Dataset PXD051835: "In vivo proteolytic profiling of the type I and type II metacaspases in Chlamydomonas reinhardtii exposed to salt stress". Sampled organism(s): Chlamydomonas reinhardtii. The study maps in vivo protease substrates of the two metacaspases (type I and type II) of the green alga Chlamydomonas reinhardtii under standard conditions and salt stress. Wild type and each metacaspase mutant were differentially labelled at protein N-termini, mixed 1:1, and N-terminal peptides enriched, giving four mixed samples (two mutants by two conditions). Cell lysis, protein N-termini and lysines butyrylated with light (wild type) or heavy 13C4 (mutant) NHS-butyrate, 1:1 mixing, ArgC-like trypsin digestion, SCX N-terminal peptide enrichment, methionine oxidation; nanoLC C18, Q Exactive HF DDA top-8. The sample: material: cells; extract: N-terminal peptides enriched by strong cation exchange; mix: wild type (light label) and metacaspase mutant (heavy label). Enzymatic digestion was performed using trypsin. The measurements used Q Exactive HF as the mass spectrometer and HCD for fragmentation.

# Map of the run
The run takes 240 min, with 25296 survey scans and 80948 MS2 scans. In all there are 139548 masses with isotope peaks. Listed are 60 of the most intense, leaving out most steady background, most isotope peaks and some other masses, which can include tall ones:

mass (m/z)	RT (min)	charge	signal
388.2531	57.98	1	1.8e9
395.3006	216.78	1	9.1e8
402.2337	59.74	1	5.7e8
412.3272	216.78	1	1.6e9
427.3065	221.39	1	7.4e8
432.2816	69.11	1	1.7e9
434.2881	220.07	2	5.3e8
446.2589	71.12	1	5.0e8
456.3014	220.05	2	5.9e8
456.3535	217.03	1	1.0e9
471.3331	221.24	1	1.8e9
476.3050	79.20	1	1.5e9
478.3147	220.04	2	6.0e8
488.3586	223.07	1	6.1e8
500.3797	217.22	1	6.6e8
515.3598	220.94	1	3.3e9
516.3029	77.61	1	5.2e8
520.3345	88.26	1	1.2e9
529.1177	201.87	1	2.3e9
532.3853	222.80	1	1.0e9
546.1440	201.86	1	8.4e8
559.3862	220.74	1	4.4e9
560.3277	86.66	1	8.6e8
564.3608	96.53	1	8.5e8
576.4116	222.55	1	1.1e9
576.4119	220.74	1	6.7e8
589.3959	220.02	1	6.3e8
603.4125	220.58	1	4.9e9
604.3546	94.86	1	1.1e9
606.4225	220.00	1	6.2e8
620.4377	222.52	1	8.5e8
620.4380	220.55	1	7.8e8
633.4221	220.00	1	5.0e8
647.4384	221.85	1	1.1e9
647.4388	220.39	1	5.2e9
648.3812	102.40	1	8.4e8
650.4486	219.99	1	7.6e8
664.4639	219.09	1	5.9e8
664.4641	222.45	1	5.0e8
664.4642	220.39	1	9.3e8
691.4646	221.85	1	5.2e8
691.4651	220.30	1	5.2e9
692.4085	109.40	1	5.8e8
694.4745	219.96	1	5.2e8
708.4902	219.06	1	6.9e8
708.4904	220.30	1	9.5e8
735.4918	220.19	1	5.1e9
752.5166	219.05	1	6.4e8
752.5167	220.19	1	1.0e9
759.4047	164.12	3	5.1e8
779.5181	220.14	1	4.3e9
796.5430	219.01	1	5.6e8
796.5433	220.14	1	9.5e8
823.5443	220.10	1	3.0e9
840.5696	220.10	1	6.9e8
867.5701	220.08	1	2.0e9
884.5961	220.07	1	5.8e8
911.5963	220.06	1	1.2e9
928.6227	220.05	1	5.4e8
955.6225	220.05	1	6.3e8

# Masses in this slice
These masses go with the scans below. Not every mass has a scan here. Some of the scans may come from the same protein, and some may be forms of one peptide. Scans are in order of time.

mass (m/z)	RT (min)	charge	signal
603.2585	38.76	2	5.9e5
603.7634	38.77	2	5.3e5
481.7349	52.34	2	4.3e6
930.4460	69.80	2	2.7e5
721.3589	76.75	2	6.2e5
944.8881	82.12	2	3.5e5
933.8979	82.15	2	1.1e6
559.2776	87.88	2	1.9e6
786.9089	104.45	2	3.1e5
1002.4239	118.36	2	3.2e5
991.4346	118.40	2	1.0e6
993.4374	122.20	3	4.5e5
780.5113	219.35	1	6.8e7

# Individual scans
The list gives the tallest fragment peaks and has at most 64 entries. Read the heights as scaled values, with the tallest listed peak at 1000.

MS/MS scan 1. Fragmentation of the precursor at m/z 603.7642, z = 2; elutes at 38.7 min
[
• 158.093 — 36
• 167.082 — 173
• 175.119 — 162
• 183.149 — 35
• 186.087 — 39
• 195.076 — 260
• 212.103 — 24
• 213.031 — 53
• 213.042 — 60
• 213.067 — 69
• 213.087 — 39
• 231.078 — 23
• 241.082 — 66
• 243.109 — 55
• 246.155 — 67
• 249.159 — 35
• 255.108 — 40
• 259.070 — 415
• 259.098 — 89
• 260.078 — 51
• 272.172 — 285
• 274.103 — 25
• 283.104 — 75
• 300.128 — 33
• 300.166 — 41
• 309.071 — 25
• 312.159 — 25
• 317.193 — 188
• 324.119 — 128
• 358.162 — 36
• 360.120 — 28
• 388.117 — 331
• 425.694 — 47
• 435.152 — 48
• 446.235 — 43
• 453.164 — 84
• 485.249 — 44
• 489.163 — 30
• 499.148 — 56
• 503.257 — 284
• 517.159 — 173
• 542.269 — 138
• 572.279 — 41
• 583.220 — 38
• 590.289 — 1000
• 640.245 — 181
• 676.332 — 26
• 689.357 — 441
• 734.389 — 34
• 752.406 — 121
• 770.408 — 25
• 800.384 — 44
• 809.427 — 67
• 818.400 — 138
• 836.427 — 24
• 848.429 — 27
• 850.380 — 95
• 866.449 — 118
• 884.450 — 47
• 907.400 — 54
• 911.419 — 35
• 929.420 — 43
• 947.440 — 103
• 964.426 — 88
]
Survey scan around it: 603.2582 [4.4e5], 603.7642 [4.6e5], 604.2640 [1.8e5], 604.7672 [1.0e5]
Marked peaks:
- y1, 175.119
- y2, 246.155
- y3, 317.193
- y4, 446.235
- y5, 503.257
- y6, 590.289
- y7, 689.357
- y8, 818.400
- y9, 947.440
- y1-NH3, 158.093
- y3-NH3, 300.166
- y5-H2O, 485.249
- y6-H2O, 572.279
- y8-H2O, 800.384
- internal SGE, 274.103
- internal EEV, 358.162
Candidate: QMEEVSGEAAR (90%)

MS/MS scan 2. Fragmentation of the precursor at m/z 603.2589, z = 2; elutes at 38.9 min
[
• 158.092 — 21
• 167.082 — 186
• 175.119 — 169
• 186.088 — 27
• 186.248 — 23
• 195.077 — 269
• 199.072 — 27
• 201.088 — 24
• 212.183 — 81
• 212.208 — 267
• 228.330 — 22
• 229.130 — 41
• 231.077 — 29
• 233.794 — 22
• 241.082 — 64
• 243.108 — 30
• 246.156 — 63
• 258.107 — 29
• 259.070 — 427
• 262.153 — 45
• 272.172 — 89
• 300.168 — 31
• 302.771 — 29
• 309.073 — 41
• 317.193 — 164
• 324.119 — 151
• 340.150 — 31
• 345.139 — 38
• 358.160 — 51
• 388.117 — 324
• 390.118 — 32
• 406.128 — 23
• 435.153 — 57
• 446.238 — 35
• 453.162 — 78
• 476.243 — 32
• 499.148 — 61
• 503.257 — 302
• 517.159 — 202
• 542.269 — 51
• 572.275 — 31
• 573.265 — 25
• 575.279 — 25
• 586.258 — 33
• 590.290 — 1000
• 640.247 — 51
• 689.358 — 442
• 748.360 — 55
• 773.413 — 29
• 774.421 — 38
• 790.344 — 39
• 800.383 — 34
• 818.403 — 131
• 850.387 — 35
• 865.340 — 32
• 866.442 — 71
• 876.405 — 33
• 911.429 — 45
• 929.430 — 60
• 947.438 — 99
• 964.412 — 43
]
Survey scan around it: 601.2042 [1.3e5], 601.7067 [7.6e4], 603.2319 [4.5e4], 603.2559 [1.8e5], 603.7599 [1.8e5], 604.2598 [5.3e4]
Against scan 1, the neutral mass is about 1.01 Da lighter. The peaks in common include that scan's y2, y3, y4, y5, y6, y7, y8 and y9.
Marked peaks:
- y1, 175.119
- y2, 246.156
- y3, 317.193
- y4, 446.238
- y5, 503.257
- y6, 590.290
- y7, 689.358
- y8, 818.403
- y9, 947.438
- b3, 388.117
- b4, 517.159
- y1-NH3, 158.092
- y2-NH3, 229.130
- y3-NH3, 300.168
- y6-H2O, 572.275
- y6-NH3, 573.265
- y8-H2O, 800.383
- y9-H2O, 929.430
- b2-CH4SO, 195.077
- b3-CH4SO, 324.119
- b4-CH4SO, 453.162
- b4-H2O, 499.148
- a2, 231.077
- internal EA, 201.088
- internal GEA, 258.107
- internal EEV-H2O, 340.150
- internal SGEA, 345.139
- internal EEV, 358.160
- internal M(+15.99)EE, 406.128
Candidate: (-17.03)-QM(+15.99)EEVSGEAAR (99%)

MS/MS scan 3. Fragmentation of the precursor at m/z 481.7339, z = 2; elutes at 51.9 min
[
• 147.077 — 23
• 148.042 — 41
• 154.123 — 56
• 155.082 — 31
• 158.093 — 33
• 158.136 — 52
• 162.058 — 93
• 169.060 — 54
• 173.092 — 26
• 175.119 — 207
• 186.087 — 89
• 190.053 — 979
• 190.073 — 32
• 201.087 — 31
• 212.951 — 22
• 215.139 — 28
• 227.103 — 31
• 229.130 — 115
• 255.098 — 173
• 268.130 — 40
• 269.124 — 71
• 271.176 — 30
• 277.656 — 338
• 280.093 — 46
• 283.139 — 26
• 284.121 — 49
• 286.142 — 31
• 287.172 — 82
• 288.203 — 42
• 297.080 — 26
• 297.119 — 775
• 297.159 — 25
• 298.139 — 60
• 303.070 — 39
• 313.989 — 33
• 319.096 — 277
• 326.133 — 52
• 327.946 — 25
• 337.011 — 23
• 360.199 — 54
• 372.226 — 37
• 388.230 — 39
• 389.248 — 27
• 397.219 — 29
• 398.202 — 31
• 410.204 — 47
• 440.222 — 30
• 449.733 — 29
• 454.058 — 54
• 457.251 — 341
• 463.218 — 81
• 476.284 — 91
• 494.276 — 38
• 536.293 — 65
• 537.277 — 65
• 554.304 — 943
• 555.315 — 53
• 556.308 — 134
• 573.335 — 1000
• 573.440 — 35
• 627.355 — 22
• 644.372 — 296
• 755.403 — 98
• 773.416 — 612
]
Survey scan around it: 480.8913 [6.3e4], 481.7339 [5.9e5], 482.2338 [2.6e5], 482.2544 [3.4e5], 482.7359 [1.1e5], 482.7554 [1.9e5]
Marked peaks:
- y1, 175.119
- y2, 288.203
- y3, 389.248
- y4, 476.284
- y5, 573.335
- y5(2+), 287.172
- y6, 644.372
- y7, 773.416
- b1, 190.053
- b2, 319.096
- y1-NH3, 158.093
- y2-NH3, 271.176
- y3-NH3, 372.226
- y5-NH3, 556.308
- y7-H2O, 755.403
- b2-CH4SO, 255.098
- b3-CH4SO, 326.133
- a1, 162.058
- precursor-CH4SO(2+), 449.733
- internal EA-CO, 173.092
- internal EA, 201.087
- internal TL, 215.139
- internal PST-H2O, 268.130
- internal PST, 286.142
- internal EAP, 298.139
Candidate: (+42.01)-M(+15.99)EAPSTLR (99%)

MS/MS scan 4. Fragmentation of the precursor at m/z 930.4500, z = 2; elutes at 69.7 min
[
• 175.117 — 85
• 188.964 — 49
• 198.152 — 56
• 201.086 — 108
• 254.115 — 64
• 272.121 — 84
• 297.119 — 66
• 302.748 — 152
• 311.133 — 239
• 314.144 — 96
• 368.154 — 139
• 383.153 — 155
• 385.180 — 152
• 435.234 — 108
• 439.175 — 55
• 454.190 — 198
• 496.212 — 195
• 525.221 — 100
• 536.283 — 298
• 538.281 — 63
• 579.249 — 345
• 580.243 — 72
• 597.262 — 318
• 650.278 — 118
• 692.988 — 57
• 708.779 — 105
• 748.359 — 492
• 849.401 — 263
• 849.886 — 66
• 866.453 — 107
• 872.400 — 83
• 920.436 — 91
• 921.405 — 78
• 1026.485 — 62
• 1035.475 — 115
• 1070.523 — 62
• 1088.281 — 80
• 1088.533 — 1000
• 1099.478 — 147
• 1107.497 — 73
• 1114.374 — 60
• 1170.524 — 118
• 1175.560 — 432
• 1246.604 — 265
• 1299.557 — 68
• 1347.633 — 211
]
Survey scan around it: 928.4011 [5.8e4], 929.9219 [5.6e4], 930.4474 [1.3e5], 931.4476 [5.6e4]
Marked peaks:
- y1, 175.117
- y3, 435.234
- y4, 536.283
- y6, 748.359
- y7, 849.401
- y8, 920.436
- y10, 1088.533
- y11, 1175.560
- y12, 1246.604
- y13, 1347.633
- b4, 385.180
- y10-H2O, 1070.523
- b3-NH3, 311.133
- b4-NH3, 368.154
- b5-NH3, 496.212
- b6-NH3, 597.262
- internal QGQ, 314.144
Candidate: QAQGQTASPAATPDTPYR (99%)

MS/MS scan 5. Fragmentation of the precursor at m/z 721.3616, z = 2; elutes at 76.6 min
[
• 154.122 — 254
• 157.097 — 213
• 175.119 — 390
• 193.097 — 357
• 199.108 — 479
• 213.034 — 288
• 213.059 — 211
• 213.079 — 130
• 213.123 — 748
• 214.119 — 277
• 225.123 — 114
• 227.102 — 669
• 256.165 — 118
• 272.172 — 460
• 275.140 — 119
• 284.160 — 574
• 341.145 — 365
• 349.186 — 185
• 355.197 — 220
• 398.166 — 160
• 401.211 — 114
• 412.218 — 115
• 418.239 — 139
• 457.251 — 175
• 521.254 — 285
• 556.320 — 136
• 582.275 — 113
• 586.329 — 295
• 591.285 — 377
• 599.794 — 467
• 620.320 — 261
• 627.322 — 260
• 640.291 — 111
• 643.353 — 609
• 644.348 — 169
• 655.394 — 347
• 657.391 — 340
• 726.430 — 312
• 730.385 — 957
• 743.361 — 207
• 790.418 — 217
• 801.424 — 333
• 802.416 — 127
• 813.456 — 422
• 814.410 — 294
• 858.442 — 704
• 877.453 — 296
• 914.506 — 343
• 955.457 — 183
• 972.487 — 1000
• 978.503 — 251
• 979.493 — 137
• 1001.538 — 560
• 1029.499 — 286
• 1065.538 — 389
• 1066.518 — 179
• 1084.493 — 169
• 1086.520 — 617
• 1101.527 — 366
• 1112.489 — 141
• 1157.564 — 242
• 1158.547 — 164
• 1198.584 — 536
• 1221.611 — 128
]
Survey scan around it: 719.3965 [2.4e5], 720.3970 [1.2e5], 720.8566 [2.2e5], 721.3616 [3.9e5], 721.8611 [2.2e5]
Marked peaks:
- y1, 175.119
- y4, 521.254
- y5, 620.320
- y7, 790.418
- y8, 877.453
- y9, 978.503
- y10, 1065.538
- b2, 157.097
- b3, 214.119
- y4-CH4SO, 457.251
- y5-CH4SO, 556.320
- y7-CH4SO, 726.430
- y8-CH4SO, 813.456
- y9-CH4SO, 914.506
- y10-CH4SO, 1001.538
Candidate: GVGYSTSGLVAQM(+15.99)R (90%)

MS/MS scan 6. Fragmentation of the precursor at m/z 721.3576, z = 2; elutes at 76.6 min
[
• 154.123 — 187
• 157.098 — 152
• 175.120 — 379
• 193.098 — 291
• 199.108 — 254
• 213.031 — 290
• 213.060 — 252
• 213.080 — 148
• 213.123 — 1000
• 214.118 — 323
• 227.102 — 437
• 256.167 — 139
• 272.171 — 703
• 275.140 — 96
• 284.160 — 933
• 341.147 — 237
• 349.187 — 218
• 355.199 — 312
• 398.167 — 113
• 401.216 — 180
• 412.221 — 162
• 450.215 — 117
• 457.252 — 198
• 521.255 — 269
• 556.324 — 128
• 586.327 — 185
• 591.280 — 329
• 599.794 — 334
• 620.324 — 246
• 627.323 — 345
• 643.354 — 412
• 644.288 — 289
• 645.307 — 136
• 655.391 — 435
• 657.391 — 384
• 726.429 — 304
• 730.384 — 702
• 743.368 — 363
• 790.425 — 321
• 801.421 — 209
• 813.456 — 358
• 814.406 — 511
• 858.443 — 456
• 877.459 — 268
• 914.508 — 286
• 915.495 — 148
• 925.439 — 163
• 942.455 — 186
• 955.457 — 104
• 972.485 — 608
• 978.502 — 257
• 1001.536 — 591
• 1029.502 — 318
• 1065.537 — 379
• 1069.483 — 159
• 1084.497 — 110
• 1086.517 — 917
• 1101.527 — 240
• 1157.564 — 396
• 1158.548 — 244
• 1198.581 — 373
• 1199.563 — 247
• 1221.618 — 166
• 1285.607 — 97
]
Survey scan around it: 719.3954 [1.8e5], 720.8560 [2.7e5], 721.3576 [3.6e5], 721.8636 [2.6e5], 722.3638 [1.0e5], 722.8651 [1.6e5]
Same precursor as scan 5 and at about the same time. The peaks in common include scan 5's b3, y1, y4, y5, y7, y8, y9 and y10.
Marked peaks:
- y1, 175.120
- y3, 450.215
- y4, 521.255
- y5, 620.324
- y7, 790.425
- y8, 877.459
- y9, 978.502
- y10, 1065.537
- y12, 1285.607
- b2, 157.098
- b3, 214.118
- y4-CH4SO, 457.252
- y5-CH4SO, 556.324
- y7-CH4SO, 726.429
- y8-CH4SO, 813.456
- y9-CH4SO, 914.508
- y10-CH4SO, 1001.536
Candidate: GVGYSTSGLVAQM(+15.99)R (90%)

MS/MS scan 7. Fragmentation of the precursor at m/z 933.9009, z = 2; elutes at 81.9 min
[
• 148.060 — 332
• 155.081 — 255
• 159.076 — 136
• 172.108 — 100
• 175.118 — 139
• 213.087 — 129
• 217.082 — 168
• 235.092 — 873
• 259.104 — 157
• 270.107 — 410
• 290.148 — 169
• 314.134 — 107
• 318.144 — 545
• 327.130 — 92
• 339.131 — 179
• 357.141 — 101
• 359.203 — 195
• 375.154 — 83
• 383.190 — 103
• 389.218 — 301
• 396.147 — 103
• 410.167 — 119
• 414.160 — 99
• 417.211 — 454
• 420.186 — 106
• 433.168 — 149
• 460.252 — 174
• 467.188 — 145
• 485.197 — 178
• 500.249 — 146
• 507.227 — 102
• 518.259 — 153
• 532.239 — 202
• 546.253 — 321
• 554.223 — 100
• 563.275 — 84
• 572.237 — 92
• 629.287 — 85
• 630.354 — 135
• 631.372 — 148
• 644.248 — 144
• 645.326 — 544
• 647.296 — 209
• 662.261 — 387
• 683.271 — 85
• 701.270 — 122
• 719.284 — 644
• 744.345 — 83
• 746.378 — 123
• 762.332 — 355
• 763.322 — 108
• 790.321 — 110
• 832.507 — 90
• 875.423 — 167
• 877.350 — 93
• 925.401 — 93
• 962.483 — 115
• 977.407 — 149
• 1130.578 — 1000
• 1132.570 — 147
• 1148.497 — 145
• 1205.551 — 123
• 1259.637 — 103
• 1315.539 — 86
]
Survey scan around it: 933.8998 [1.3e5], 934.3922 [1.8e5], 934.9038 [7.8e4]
Marked peaks:
- y1, 148.060
- y2, 235.092
- y7, 662.261
- y8, 719.284
- y9, 790.321
- y10, 877.350
- b4, 383.190
- b5, 546.253
- b6, 645.326
- b7, 746.378
- b8, 875.423
- b11, 1148.497
- b12, 1205.551
- y2-H2O, 217.082
- y4-H2O, 375.154
- y7-H2O, 644.248
- y8-H2O, 701.270
- a5, 518.259
- precursor-NH3(2+), 925.401
- internal DPG, 270.107
- internal PGY, 318.144
- internal GPDG, 327.130
- internal PDGS, 357.141
- internal PGYV, 417.211
- internal DPGY, 433.168
Candidate: LDPGYVTEDSAGPDGSASE (99%)

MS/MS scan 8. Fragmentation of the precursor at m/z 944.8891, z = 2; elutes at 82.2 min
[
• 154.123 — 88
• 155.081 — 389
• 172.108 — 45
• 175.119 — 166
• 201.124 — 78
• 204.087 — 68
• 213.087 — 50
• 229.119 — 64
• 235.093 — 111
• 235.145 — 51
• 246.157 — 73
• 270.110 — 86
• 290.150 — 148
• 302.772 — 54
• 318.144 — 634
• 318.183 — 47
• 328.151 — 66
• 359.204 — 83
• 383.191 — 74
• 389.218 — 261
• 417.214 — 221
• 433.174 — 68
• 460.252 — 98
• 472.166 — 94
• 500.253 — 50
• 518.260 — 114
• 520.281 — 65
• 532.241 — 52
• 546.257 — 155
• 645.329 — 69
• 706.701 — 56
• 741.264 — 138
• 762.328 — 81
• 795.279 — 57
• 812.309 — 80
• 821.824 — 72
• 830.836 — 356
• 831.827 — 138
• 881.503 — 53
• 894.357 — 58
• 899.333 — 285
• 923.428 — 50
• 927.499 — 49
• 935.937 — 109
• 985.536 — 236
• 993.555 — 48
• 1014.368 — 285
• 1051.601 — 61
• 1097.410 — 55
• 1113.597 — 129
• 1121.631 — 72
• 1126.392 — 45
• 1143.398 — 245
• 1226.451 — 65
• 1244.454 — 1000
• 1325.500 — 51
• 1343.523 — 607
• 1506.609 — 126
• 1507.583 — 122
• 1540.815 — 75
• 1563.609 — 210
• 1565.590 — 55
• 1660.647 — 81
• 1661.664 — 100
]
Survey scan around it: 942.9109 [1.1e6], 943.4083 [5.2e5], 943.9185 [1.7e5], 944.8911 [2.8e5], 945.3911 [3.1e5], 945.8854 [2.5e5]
Compared with scan 7, the neutral mass is about 21.98 Da heavier. The peaks in common include scan 7's b4, b5, b6 and y2. Shifted by that mass: scan 7's y8 to 741.264, y9 to 812.309, y10 to 899.333.
Marked peaks:
- y2, 235.093
- y8, 741.264
- y9, 812.309
- y10, 899.333
- y11, 1014.368
- y12, 1143.398
- y13, 1244.454
- y14, 1343.523
- y15, 1506.609
- y16, 1563.609
- y17, 1660.647
- b2, 229.119
- b4, 383.191
- b5, 546.257
- b6, 645.329
- y13-H2O, 1226.451
- y14-H2O, 1325.500
- a2, 201.124
- a5, 518.260
- internal PG, 155.081
- internal DP, 213.087
- internal DPG, 270.110
- internal PGY, 318.144
- internal PGYV, 417.214
- internal DPGY, 433.174
- y17 M+1, 1661.664
Candidate: LDPGYVTEDSAGPDGSASE, carrying a sodium ion in place of a proton (+21.982 Da) at an undetermined site (90%)

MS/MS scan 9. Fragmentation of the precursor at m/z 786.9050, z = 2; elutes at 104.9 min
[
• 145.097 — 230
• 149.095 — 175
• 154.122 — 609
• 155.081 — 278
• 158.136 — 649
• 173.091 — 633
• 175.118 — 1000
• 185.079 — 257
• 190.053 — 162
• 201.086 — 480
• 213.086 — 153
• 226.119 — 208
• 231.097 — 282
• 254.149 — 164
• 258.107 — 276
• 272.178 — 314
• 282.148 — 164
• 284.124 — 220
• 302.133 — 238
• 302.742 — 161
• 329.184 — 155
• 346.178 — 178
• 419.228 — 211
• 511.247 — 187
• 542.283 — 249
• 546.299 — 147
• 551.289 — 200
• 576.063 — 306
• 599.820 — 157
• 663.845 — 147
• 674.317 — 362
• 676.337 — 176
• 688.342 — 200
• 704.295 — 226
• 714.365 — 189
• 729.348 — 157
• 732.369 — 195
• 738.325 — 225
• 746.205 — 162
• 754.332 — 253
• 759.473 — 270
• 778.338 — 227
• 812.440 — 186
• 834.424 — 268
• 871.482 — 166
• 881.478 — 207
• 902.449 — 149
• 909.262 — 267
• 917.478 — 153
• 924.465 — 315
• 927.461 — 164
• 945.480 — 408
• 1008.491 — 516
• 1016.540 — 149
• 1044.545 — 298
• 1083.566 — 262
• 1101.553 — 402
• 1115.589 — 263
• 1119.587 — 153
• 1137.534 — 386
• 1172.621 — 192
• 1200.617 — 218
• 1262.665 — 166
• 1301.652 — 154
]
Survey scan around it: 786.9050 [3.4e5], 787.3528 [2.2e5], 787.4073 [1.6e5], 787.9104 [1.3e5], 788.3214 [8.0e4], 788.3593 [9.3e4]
Marked peaks: none made
Candidate: unassigned

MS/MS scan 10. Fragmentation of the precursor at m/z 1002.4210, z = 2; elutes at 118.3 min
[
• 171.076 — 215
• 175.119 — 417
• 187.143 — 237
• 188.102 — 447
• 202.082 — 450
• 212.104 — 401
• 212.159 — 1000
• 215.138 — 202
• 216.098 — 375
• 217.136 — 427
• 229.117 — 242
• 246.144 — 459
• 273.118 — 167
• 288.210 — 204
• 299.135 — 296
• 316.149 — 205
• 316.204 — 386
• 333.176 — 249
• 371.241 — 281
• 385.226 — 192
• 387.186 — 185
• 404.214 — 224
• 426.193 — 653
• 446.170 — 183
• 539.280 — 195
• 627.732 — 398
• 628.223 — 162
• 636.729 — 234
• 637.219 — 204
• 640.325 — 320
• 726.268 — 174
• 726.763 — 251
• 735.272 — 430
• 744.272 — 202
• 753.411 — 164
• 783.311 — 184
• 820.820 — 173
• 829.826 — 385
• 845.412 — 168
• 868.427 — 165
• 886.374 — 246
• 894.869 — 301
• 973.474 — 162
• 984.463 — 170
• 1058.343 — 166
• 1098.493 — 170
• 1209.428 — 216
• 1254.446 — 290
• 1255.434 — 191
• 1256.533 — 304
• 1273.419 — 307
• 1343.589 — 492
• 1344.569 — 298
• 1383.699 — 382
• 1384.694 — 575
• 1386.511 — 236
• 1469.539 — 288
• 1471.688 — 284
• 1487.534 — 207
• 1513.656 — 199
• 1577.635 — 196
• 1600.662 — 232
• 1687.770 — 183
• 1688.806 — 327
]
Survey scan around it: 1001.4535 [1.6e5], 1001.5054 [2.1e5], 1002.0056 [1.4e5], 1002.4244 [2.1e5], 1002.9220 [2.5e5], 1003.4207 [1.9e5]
Marked peaks:
- y2, 246.144
- y3, 333.176
- y4, 404.214
- y8, 868.427
- y10, 1098.493
- y13, 1343.589
- y15, 1577.635
- b2, 216.098
- b12, 1273.419
- b13, 1386.511
- b14, 1487.534
- b15, 1600.662
- y2-NH3, 229.117
- y3-NH3, 316.149
- y4-NH3, 387.186
- y15-CH4SO, 1513.656
- b12-CH4SO, 1209.428
- b12-H2O, 1255.434
- b14-H2O, 1469.539
- a2, 188.102
- internal ASN, 273.118
- internal PNS, 299.135
- internal PNSM(+15.99), 446.170
Candidate: NTPNSM(+15.99)SSADDDITIASNL plus a sodium ion in place of a proton (+21.982 Da), site not determined (90%)

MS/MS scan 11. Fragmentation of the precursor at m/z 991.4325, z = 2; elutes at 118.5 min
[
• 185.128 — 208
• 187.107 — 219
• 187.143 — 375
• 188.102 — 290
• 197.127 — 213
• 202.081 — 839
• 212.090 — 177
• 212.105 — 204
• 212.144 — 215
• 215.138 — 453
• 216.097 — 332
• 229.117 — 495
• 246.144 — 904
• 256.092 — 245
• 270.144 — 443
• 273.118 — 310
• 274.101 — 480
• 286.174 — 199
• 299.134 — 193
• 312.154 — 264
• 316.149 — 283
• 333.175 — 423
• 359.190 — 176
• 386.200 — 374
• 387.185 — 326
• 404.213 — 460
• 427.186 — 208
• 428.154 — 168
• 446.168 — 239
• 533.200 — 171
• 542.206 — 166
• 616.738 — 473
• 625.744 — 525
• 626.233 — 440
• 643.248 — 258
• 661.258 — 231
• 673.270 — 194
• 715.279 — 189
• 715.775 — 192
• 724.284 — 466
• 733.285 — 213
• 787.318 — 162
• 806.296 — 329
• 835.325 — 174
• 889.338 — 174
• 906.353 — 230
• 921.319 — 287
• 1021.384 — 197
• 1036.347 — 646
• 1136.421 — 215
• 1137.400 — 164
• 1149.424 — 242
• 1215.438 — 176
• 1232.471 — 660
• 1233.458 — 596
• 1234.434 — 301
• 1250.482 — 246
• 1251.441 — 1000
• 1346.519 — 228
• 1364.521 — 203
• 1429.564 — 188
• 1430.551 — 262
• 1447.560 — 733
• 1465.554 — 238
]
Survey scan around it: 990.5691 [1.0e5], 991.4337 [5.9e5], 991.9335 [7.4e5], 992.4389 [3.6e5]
Against scan 10, this peptide measures about 21.98 Da lighter. Recurring here: scan 10's b2, y2, y3 and y4. Moved by the same mass: that scan's b12 to 1251.441, b13 to 1364.521.
Marked peaks:
- y2, 246.144
- y3, 333.175
- y4, 404.213
- b2, 216.097
- b6, 661.258
- b8, 835.325
- b9, 906.353
- b10, 1021.384
- b11, 1136.421
- b12, 1251.441
- b13, 1364.521
- y2-NH3, 229.117
- y3-NH3, 316.149
- y4-H2O, 386.200
- y4-NH3, 387.185
- b6-H2O, 643.248
- b9-NH3, 889.338
- b13-H2O, 1346.519
- b14-H2O, 1447.560
- a2, 188.102
- internal SAD-H2O, 256.092
- internal ASN, 273.118
- internal SAD, 274.101
- internal TIA, 286.174
- internal PNS, 299.134
- internal PNSM(+15.99), 446.168
- internal PNSM(+15.99)S, 533.200
Candidate: NTPNSM(+15.99)SSADDDITIASNL (99%)

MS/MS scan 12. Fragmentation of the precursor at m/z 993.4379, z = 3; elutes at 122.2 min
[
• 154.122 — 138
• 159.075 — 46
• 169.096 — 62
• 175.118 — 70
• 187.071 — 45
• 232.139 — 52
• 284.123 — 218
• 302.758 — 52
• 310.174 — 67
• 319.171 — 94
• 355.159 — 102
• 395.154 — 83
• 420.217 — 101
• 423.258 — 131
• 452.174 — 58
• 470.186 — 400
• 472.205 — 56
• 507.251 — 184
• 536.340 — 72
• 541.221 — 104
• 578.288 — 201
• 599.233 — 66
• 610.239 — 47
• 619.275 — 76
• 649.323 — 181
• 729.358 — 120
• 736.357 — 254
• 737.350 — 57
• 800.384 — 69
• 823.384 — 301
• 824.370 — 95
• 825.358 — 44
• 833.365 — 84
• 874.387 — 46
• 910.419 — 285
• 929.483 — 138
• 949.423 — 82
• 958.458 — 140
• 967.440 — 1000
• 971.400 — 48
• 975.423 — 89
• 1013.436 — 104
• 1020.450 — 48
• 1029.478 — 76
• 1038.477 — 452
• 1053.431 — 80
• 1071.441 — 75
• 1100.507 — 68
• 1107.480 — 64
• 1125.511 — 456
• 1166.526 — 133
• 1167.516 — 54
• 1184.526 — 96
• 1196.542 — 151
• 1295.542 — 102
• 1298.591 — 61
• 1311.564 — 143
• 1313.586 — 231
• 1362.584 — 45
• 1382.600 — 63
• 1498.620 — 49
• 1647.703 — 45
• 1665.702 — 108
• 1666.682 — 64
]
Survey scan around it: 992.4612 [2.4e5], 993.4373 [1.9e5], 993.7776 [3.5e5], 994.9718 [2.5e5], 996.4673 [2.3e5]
Marked peaks:
- y1, 175.118
- y2, 232.139
- y3, 319.171
- y4, 420.217
- y5, 507.251
- y6, 578.288
- y7, 649.323
- y8, 736.357
- y9, 823.384
- y10, 910.419
- y11, 967.440
- y12, 1038.477
- y13, 1125.511
- y14, 1196.542
- y15, 1311.564
- y16, 1382.600
- y19, 1665.702
- y19(2+), 833.365
- b2, 159.075
- b7, 619.275
- b11, 1071.441
- b12, 1184.526
- b13, 1313.586
- y11-H2O, 949.423
- y13-H2O, 1107.480
- y19-H2O, 1647.703
- y19-H2O(2+), 824.370
- b11-H2O, 1053.431
- b12-H2O, 1166.526
- b12-NH3, 1167.516
- internal PA, 169.096
- internal AD, 187.071
- internal PAD, 284.123
- internal PADA, 355.159
- internal PADAD, 470.186
- internal PADADA, 541.221
Candidate: ASQGGAFGM(+15.99)FTIEPADADASAGSSSAASTSGR (99%)

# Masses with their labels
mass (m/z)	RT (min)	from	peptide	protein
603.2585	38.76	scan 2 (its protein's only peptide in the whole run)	(-17.03)-QM(+15.99)EEVSGEAAR	histidine kinase (A0A2K3E007) (rests on one peptide)
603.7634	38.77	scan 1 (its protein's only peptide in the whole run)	QMEEVSGEAAR	histidine kinase (A0A2K3E007) (rests on one peptide)
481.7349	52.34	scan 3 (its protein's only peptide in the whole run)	(+42.01)-M(+15.99)EAPSTLR	Histidinol dehydrogenase, chloroplastic (A0A2K3E0A8) (rests on one peptide)
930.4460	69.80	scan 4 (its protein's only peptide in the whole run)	QAQGQTASPAATPDTPYR	Endonuclease/exonuclease/phosphatase domain-containing protein (A0A2K3DJY3) (rests on one peptide)
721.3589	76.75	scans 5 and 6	GVGYSTSGLVAQM(+15.99)R	4-hydroxy-3-methylbut-2-enyl diphosphate reductase (A8JEV9)
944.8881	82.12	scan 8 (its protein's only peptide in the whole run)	LDPGYVTEDSAGPDGSASE + a sodium ion in place of a proton (+21.982 Da) (site open)	Probable glutamyl endopeptidase, chloroplastic (A0A2K3DII0) (rests on one peptide)
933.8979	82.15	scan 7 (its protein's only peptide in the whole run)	LDPGYVTEDSAGPDGSASE	Probable glutamyl endopeptidase, chloroplastic (A0A2K3DII0) (rests on one peptide)
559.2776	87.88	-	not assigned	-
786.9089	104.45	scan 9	not assigned	-
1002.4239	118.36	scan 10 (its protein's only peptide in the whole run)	NTPNSM(+15.99)SSADDDITIASNL plus a sodium ion in place of a proton (+21.982 Da), site not determined	Calcineurin-like phosphoesterase domain-containing protein (A8IRJ2) (rests on one peptide)
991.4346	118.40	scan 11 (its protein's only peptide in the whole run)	NTPNSM(+15.99)SSADDDITIASNL	Calcineurin-like phosphoesterase domain-containing protein (A8IRJ2) (rests on one peptide)
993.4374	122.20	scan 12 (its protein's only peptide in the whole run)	ASQGGAFGM(+15.99)FTIEPADADASAGSSSAASTSGR	Uncharacterized protein (A0A2K3DRH6) (rests on one peptide)
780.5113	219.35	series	probably an ethoxylated polymer, one of a series with steps of C2H4O	-